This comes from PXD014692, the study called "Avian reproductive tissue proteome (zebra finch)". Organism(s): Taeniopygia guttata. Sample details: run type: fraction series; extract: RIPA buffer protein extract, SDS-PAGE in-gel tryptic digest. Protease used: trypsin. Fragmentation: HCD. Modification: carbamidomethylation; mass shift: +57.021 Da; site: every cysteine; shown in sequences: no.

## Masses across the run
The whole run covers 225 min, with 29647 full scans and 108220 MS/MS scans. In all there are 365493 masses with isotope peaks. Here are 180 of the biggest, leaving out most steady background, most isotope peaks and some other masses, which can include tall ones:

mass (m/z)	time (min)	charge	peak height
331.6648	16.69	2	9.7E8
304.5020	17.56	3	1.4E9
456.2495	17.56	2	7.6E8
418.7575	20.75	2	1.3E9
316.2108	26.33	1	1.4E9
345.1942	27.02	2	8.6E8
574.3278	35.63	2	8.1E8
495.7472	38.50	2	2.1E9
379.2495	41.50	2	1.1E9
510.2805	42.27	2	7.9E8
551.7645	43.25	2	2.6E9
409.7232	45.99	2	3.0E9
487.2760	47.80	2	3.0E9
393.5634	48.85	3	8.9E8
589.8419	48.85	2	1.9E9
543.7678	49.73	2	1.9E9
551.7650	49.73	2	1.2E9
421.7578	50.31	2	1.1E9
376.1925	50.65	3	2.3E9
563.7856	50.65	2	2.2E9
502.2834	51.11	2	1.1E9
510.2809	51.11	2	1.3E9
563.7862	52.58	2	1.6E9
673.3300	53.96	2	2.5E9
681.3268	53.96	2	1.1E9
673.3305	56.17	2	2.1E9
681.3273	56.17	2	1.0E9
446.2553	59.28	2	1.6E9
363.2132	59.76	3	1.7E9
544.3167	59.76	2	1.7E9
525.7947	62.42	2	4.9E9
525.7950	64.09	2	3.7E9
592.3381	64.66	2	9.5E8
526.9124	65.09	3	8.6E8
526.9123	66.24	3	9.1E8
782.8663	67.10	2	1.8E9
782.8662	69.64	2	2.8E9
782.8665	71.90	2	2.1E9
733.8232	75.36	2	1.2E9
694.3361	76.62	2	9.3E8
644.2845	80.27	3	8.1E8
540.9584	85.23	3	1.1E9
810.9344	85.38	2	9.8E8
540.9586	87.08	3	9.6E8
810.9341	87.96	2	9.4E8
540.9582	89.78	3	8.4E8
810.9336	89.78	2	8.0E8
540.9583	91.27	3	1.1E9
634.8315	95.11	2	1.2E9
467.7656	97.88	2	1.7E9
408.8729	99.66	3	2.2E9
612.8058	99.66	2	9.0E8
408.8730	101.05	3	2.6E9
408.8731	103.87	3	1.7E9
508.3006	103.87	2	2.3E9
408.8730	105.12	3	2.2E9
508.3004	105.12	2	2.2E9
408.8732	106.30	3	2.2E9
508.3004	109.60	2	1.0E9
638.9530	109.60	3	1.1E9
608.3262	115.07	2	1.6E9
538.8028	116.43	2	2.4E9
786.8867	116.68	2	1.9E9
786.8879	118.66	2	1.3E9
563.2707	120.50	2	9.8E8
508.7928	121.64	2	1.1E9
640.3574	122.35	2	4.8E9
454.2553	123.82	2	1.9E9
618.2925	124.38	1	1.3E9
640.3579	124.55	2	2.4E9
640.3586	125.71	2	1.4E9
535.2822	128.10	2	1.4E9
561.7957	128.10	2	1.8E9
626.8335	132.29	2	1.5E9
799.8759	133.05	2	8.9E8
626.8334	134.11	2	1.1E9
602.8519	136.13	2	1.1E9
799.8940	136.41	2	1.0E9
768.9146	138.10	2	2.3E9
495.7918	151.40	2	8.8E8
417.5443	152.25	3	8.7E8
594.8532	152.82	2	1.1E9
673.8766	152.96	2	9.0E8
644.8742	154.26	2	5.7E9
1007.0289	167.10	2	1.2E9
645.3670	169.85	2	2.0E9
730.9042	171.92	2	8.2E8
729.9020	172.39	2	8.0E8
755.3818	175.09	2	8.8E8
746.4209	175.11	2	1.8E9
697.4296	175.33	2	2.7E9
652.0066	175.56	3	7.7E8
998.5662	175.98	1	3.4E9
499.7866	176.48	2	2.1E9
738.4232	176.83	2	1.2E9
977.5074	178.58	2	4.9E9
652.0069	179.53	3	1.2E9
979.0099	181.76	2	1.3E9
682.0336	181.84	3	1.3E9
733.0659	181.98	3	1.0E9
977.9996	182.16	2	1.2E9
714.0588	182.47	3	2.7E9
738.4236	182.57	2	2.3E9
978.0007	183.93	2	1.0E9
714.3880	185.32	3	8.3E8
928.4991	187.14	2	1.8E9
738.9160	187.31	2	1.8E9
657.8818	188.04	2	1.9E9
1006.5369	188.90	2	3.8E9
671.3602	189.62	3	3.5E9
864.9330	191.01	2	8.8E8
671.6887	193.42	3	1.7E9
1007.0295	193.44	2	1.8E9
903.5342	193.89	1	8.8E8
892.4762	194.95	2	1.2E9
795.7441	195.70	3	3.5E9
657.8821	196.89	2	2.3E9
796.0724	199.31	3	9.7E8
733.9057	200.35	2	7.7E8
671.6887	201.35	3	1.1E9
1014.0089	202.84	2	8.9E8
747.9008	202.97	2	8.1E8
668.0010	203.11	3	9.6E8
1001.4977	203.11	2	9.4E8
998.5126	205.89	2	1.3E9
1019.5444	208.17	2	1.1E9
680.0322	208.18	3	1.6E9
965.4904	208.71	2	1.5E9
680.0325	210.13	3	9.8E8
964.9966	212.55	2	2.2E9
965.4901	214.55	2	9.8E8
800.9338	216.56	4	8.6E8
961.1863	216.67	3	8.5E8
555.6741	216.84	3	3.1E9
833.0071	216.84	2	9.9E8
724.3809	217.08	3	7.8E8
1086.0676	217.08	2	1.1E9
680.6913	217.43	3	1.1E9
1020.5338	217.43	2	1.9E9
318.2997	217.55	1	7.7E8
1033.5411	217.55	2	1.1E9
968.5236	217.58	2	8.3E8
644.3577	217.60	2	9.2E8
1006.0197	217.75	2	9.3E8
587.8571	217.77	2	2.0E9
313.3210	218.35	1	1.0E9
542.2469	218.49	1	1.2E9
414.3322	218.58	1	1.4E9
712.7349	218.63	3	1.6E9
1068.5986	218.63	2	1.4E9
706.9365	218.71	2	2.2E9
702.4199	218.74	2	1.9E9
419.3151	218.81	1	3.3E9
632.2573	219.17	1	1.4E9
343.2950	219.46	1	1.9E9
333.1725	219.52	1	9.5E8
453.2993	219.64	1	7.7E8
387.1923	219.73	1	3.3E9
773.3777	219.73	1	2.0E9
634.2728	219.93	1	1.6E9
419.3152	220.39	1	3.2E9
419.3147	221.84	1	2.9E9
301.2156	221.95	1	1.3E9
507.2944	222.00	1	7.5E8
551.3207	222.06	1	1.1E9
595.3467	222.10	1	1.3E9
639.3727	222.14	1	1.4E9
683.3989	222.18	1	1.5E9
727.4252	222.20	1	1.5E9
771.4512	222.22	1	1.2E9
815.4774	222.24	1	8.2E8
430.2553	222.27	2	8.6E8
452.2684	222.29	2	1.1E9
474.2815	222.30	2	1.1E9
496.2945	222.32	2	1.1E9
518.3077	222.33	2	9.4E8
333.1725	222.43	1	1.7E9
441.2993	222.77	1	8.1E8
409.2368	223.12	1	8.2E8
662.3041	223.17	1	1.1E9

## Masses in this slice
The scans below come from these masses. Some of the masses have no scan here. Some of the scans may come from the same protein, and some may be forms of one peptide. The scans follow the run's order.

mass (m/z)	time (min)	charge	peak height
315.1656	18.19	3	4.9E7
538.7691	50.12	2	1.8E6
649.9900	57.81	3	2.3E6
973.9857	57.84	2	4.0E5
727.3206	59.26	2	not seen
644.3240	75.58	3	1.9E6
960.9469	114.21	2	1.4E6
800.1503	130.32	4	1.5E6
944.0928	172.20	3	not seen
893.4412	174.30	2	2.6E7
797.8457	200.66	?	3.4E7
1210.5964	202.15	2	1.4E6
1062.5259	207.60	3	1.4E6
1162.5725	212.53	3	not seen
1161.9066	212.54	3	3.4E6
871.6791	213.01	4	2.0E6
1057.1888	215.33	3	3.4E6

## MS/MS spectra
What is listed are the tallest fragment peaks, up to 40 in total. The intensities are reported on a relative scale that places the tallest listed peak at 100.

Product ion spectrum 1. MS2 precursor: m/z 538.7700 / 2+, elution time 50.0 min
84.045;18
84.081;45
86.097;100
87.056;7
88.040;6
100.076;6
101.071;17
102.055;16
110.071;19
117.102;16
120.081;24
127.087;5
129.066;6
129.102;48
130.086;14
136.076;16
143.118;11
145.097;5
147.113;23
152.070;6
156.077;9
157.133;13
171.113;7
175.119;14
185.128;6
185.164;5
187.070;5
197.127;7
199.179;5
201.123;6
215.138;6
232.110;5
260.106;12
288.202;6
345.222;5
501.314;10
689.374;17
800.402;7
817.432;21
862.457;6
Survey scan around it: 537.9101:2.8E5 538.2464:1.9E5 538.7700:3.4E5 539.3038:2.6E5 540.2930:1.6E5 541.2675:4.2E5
Suggested sequence: VCQGMGVLGR (confidence 0.99)
Fragment annotation: {"imm(Q-NH3)": 84.045, "imm(L/I)": 86.097, "imm(Q)": 101.071, "y1": 175.119, "a2": 232.110, "b2": 260.106, "y3": 345.222, "y5": 501.314, "y7": 689.374, "y8-NH3": 800.402, "y8": 817.432}

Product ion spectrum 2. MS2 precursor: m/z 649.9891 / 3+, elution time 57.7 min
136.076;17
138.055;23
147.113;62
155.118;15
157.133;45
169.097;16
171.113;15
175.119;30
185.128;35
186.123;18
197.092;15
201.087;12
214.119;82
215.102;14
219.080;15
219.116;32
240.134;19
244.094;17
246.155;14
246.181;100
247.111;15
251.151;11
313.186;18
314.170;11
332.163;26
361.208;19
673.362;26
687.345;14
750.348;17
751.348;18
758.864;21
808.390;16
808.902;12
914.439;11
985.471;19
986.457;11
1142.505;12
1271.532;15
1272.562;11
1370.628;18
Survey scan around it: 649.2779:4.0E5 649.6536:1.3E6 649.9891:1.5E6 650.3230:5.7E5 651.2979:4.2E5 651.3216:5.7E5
Suggested sequence: LAM(+15.99)VETNSQDRPLDDVK via the M+1 peak (confidence 0.90)
Fragment annotation: {"y1": 147.113, "a2": 157.133, "b2": 185.128, "y2": 246.181, "b3": 332.163, "y3": 361.208, "y13-NH3++": 750.348, "y13++": 758.864}

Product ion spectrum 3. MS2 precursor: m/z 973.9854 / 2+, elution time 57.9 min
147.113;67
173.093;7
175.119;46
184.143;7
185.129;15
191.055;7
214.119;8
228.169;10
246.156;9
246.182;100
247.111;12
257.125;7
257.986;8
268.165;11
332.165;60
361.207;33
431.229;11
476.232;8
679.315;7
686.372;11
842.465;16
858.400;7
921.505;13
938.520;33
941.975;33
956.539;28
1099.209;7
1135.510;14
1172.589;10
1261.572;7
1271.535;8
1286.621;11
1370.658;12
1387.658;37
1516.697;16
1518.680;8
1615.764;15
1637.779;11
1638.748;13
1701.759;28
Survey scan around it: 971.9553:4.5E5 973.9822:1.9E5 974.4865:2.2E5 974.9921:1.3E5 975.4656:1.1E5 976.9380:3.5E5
Suggested sequence: LAM(+15.99)VETNSQDRPLDDVK (confidence 0.90)
Fragment annotation: {"y1": 147.113, "b2": 185.129, "y2-H2O": 228.169, "y2": 246.182, "M(+15.99)V internal": 247.111, "b3-CH4SO": 268.165, "b3": 332.165, "y3": 361.207, "b4": 431.229, "y4": 476.232, "y6": 686.372, "y7": 842.465, "parent-CH4SO++": 941.975, "y10": 1172.589, "b11": 1261.572, "y11": 1286.621, "y12-NH3": 1370.658, "y12": 1387.658, "y13": 1516.697, "y14": 1615.764, "b15": 1701.759}

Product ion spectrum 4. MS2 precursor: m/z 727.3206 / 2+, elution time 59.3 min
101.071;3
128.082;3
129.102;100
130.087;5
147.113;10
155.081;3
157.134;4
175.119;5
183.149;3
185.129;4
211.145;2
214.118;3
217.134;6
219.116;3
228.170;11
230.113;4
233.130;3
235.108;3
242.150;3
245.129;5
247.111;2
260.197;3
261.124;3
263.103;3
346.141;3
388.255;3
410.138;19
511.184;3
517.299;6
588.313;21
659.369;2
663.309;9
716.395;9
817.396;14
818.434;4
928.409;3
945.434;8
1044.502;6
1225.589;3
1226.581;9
Suggested sequence: DFM(+15.99)VQGGDPTGTGR (confidence 0.90)
Fragment annotation: {"imm(Q)": 101.071, "y1": 175.119, "a2": 235.108, "b2": 263.103, "b3-CH4SO": 346.141, "b3": 410.138, "y6": 588.313, "y9": 817.396, "y10-NH3": 928.409, "y10": 945.434, "y11": 1044.502}

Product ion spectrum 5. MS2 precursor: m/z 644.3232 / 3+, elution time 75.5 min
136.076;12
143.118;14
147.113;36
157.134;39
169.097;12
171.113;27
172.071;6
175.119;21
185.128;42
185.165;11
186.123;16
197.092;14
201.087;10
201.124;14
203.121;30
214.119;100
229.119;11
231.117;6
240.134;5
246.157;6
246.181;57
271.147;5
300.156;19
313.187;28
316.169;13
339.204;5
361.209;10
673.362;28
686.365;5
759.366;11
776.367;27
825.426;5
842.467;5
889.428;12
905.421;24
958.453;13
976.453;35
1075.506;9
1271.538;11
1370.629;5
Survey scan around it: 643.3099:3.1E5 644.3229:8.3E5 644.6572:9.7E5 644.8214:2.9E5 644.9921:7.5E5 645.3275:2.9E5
Against scan 3, the neutral mass is about 16.01 Da lighter. The peaks in common include scan 3's b2, y1, y2, y3, y6 and y7.
Suggested sequence: LAMVETNSQDRPLDDVK (confidence 0.99)
Fragment annotation: {"y1": 147.113, "a2": 157.134, "b2": 185.128, "y2": 246.181, "b3": 316.169, "y3": 361.209, "y6": 686.365, "b7": 759.366, "y7": 842.467}

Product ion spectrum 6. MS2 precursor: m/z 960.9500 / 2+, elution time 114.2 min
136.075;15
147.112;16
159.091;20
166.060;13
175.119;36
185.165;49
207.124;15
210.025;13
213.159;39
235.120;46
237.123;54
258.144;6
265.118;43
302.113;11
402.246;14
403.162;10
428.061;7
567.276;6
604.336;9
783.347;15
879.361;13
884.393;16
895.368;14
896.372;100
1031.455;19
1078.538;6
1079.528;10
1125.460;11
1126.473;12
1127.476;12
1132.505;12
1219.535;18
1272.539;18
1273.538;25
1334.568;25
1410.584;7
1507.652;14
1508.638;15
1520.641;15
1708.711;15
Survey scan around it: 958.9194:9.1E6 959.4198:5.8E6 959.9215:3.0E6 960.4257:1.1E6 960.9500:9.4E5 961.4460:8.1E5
Suggested sequence: IVSTWDSTFTSEEYQK (confidence 0.99)
Fragment annotation: {"imm(Y)": 136.075, "y1": 147.112, "imm(W)": 159.091, "a2": 185.165, "b2": 213.159, "y2-NH3": 258.144, "y4": 567.276, "y6": 783.347, "y7": 884.393, "y8": 1031.455, "y9": 1132.505, "y10": 1219.535, "y11": 1334.568, "y12": 1520.641, "y14": 1708.711}

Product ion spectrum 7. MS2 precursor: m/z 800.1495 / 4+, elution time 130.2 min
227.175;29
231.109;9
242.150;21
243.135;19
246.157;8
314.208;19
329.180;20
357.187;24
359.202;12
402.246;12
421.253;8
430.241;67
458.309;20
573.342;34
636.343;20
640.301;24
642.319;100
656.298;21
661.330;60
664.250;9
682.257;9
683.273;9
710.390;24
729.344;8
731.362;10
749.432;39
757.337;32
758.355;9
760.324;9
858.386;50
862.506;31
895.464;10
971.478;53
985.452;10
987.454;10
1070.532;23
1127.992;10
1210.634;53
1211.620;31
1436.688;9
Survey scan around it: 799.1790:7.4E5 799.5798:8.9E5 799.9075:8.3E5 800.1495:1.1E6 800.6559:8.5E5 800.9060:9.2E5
Suggested sequence: LLGHSQLIQSDEDIGDHQPFANAHDVLAR via the M+1 peak (confidence 0.85)
Fragment annotation: {"b2": 227.175, "y2": 246.157, "SQL internal": 329.180, "b4": 421.253, "y4": 458.309, "y5": 573.342, "b6": 636.343, "b12++": 661.330, "y6": 710.390, "b7": 749.432, "b8": 862.506, "y8": 895.464, "b18-NH3++": 985.452, "y11": 1210.634, "b13": 1436.688}

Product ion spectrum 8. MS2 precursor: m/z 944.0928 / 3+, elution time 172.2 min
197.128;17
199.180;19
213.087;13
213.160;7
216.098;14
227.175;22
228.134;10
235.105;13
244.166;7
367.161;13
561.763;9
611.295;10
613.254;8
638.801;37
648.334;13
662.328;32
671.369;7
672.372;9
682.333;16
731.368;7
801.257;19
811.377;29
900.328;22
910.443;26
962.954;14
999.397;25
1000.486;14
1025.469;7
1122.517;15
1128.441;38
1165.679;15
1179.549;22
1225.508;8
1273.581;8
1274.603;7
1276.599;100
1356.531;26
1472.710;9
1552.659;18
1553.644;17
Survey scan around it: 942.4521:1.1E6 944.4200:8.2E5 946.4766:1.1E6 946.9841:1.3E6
Suggested sequence: DCDCLHVVEPMPVPGPDVEAYCLR via the M+2 peak (confidence 0.99)
Fragment annotation: {"PV internal": 197.128, "PD internal": 213.087, "AY internal": 235.105, "PGPD internal": 367.161, "y9++": 561.763, "y4": 611.295, "b10++": 613.254, "y11++": 638.801, "y5": 682.333, "b6": 801.257, "y6": 811.377, "b7": 900.328, "y7": 910.443, "b8": 999.397, "y8": 1025.469, "y9": 1122.517, "b9": 1128.441, "y10": 1179.549, "b10": 1225.508, "y11": 1276.599, "b11": 1356.531, "y13": 1472.710, "b13": 1552.659}

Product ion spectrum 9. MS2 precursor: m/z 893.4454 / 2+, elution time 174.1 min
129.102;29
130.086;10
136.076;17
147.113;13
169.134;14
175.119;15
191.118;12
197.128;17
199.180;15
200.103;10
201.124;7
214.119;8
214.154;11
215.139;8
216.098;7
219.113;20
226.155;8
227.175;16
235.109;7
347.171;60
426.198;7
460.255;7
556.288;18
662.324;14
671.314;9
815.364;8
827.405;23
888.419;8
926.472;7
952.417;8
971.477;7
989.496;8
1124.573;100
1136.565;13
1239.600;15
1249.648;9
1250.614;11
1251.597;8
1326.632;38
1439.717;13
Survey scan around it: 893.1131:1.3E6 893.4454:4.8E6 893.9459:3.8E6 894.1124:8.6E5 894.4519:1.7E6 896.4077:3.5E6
Suggested sequence: FAQISDPTVGVDFFSR (confidence 0.99)
Fragment annotation: {"y1": 175.119, "a2": 191.118, "AQ internal": 200.103, "IS internal": 201.124, "b2": 219.113, "FS internal": 235.109, "b3": 347.171, "b4": 460.255, "y4": 556.288, "y5": 671.314, "y7": 827.405, "y8": 926.472, "y10": 1124.573, "y11": 1239.600, "y12": 1326.632, "y13": 1439.717}
Probable co-eluting peptide: KPVEGYDISFLITNFHTEQM(+15.99)YK/3 at m/z 892.77, with y1 147.113, b2 226.155, y6 815.364, y7 952.417, b9 989.496, b10 1136.565, b11 1249.648

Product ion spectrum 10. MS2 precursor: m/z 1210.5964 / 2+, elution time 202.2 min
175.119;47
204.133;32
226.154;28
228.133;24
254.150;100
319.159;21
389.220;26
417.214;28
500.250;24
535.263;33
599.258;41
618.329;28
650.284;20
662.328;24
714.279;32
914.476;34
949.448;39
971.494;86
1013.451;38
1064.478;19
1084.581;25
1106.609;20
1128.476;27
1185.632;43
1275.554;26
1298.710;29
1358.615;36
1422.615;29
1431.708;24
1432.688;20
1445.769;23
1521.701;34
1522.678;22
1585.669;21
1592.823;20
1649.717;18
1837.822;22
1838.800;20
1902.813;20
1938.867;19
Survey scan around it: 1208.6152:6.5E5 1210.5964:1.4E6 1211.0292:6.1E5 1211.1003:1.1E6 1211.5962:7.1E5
Suggested sequence: AGPDTNGSQFFLTLGPAQWLDGK (confidence 0.90)
Fragment annotation: {"y2": 204.133, "y3": 319.159, "y5": 618.329, "y8": 914.476, "y9": 971.494, "y10": 1084.581, "y11": 1185.632, "y12": 1298.710, "b14-H2O": 1431.708, "b14-NH3": 1432.688, "y13": 1445.769, "y14": 1592.823}

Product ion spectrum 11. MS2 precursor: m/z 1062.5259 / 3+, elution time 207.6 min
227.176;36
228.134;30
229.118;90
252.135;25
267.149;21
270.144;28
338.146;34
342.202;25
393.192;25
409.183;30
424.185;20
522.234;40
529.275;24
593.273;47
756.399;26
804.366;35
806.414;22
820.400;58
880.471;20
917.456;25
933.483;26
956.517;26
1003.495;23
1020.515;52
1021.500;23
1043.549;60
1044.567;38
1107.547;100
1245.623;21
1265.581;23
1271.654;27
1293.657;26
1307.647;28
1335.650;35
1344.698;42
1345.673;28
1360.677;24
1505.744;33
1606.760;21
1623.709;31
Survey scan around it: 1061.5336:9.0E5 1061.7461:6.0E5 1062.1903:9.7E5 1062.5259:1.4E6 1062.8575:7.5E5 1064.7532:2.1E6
Suggested sequence: DLLPMVHPNDIVFDGWDISSLNLAEAM(+15.99)R via the M+1 peak (confidence 0.99)
Fragment annotation: {"LL internal": 227.176, "LN internal": 228.134, "b2": 229.118, "b3": 342.202, "y3": 393.192, "y4": 522.234, "y5-CH4SO": 529.275, "y5": 593.273, "y7-CH4SO": 756.399, "b7": 806.414, "y7": 820.400, "y8": 933.483, "y9-CH4SO": 956.517, "y9-NH3": 1003.495, "y9": 1020.515, "y10-CH4SO": 1043.549, "y10": 1107.547, "b11": 1245.623, "y12-CH4SO": 1271.654, "y12": 1335.650, "b12": 1344.698}

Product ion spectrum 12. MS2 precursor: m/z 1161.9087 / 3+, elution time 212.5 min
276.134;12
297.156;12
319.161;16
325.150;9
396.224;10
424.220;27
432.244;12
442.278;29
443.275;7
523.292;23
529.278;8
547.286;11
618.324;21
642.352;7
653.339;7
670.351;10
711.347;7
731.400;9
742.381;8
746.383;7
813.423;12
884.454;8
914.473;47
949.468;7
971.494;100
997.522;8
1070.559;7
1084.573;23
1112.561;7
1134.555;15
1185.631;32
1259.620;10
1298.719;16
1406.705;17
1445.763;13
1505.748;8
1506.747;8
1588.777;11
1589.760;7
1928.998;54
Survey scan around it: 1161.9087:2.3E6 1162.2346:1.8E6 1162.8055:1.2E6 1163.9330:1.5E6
Suggested sequence: FTGAGILAM(+15.99)ANAGPDTNGSQFFLTLGPAQWLDGK via the M+1 peak (confidence 0.70) or FTGAGILAM(+15.99)ANAGPDTN(+0.98)GSQFFLTLGPAQWLDGK (confidence 0.20)
Fragment annotation under the best match: {"QF internal": 276.134, "PAQ internal": 297.156, "y3": 319.161, "y4": 432.244, "b6-H2O": 529.278, "b6": 547.286, "y5": 618.324, "b7-H2O": 642.352, "PAQWLD internal": 711.347, "b8": 731.400, "y6": 746.383, "y8": 914.473, "b10": 949.468, "y9": 971.494, "b12-CH4SO": 1070.559, "y10": 1084.573, "b12": 1134.555, "y11": 1185.631, "y12": 1298.719, "y13": 1445.763}

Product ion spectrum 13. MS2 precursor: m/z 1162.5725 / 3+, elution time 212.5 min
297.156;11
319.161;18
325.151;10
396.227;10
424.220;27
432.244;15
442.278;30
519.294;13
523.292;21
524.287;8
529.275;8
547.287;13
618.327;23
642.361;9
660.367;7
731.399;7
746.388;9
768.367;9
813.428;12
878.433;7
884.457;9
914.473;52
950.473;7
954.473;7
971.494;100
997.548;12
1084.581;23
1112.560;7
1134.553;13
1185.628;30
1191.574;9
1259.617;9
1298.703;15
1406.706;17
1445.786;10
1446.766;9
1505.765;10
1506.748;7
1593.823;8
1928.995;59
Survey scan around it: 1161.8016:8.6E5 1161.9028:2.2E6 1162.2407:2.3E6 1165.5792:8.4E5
Suggested sequence: FTGAGILAM(+15.99)ANAGPDTN(+0.98)GSQFFLTLGPAQWLDGK via the M+2 peak (confidence 0.65) or FTGAGILAM(+15.99)ANAGPDTNGSQFFLTLGPAQWLDGK via the M+3 peak (confidence 0.20)
Fragment annotation under the best match: {"PAQ internal": 297.156, "y3": 319.161, "y4": 432.244, "a6": 519.294, "b6-H2O": 529.275, "b6": 547.287, "y5": 618.327, "b7-H2O": 642.361, "b7": 660.367, "b8": 731.399, "y6": 746.388, "b9": 878.433, "y8": 914.473, "y9-NH3": 954.473, "y9": 971.494, "y10": 1084.581, "b12": 1134.553, "y11": 1185.628, "b13": 1191.574, "y24-NH3++": 1259.617, "y12": 1298.703, "y13": 1445.786}

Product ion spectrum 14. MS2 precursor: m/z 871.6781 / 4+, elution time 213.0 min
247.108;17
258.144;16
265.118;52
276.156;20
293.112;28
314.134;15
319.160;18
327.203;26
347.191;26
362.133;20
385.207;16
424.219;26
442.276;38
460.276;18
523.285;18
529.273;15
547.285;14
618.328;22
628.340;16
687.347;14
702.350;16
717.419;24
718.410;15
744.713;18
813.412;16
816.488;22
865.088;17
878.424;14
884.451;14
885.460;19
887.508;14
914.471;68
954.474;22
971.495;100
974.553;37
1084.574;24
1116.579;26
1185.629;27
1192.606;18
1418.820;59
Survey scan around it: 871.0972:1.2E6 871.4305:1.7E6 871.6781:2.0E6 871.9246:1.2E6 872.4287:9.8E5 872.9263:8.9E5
Suggested sequence: FTGAGILAM(+15.99)ANAGPDTN(+0.98)GSQFFLTLGPAQWLDGK (confidence 0.45) or FTGAGILAM(+15.99)AN(+0.98)AGPDTNGSQFFLTLGPAQWLDGK (confidence 0.10)
Fragment annotation under the best match: {"PDT internal": 314.134, "y3": 319.160, "b6-H2O": 529.273, "b6": 547.285, "y5": 618.328, "y8": 914.471, "y9-NH3": 954.474, "y9": 971.495, "y10": 1084.574, "y11": 1185.629}

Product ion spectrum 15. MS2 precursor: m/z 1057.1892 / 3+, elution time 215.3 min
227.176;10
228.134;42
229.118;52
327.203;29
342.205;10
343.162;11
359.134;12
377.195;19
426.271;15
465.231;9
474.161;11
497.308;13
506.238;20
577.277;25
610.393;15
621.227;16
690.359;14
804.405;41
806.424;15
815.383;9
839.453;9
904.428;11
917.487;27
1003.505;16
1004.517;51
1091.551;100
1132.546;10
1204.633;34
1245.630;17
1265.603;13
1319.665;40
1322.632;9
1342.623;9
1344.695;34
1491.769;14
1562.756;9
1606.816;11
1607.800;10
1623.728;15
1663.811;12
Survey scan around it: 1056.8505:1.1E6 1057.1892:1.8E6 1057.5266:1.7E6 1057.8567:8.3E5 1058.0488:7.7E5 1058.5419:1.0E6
Suggested sequence: DLLPMVHPNDIVFDGWDISSLNLAEAMR via the M+1 peak (confidence 0.99)
Fragment annotation: {"LL internal": 227.176, "LN internal": 228.134, "b2": 229.118, "b3": 342.205, "NDI internal": 343.162, "DGW internal": 359.134, "y3": 377.195, "PMVH internal": 465.231, "DGWD internal": 474.161, "y4": 506.238, "y5": 577.277, "y6": 690.359, "y7": 804.405, "b7": 806.424, "y16-NH3++": 904.428, "y8": 917.487, "y9": 1004.517, "y10": 1091.551, "b10": 1132.546, "y11": 1204.633, "b11": 1245.630, "y12": 1319.665, "b12": 1344.695, "b13": 1491.769, "y14": 1562.756, "b15": 1663.811}

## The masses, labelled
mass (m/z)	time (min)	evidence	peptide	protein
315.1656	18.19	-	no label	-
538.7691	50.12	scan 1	VCQGMGVLGR	PPIL1
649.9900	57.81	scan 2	LAM(+15.99)VETNSQDRPLDDVK via the M+1 peak	PPIL1
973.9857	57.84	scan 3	LAM(+15.99)VETNSQDRPLDDVK	PPIL1
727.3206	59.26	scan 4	DFM(+15.99)VQGGDPTGTGR	PPIL1
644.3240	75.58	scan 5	LAMVETNSQDRPLDDVK	PPIL1
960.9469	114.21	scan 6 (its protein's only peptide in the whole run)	IVSTWDSTFTSEEYQK	PTGFRN (rests on one peptide)
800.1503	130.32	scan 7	LLGHSQLIQSDEDIGDHQPFANAHDVLAR via the M+1 peak	TMEM9B
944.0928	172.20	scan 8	DCDCLHVVEPMPVPGPDVEAYCLR via the M+2 peak	TMEM9B
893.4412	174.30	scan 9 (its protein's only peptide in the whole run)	FAQISDPTVGVDFFSR	RAB39B (rests on one peptide)
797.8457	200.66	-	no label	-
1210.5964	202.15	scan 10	AGPDTNGSQFFLTLGPAQWLDGK	PPIL1
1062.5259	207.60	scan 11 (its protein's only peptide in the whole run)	DLLPMVHPNDIVFDGWDISSLNLAEAM(+15.99)R via the M+1 peak	ISYNA1 (rests on one peptide)
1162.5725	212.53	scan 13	FTGAGILAM(+15.99)ANAGPDTN(+0.98)GSQFFLTLGPAQWLDGK via the M+2 peak (uncertain)	PPIL1
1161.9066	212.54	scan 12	FTGAGILAM(+15.99)ANAGPDTNGSQFFLTLGPAQWLDGK via the M+1 peak (uncertain)	PPIL1
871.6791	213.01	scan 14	FTGAGILAM(+15.99)ANAGPDTN(+0.98)GSQFFLTLGPAQWLDGK (only a guess)	PPIL1, if the peptide is right
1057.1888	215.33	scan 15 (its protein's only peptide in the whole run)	DLLPMVHPNDIVFDGWDISSLNLAEAMR via the M+1 peak	ISYNA1 (rests on one peptide)

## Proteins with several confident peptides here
- Scans 1, 2, 3, 4, 5, 10, 12 and 13: 5 peptides of Peptidyl-prolyl cis-trans isomerase (PPIL1, B5FXA7). These scans cover residues 59-72, 92-125 and 132-158 of its 166 residues. Scan 14 may belong here too.
- Scans 7 and 8: 2 peptides of TMEM9 domain family member B (TMEM9B, A0A674GP30). These scans cover residues 56-79 and 124-152 of its 189 residues.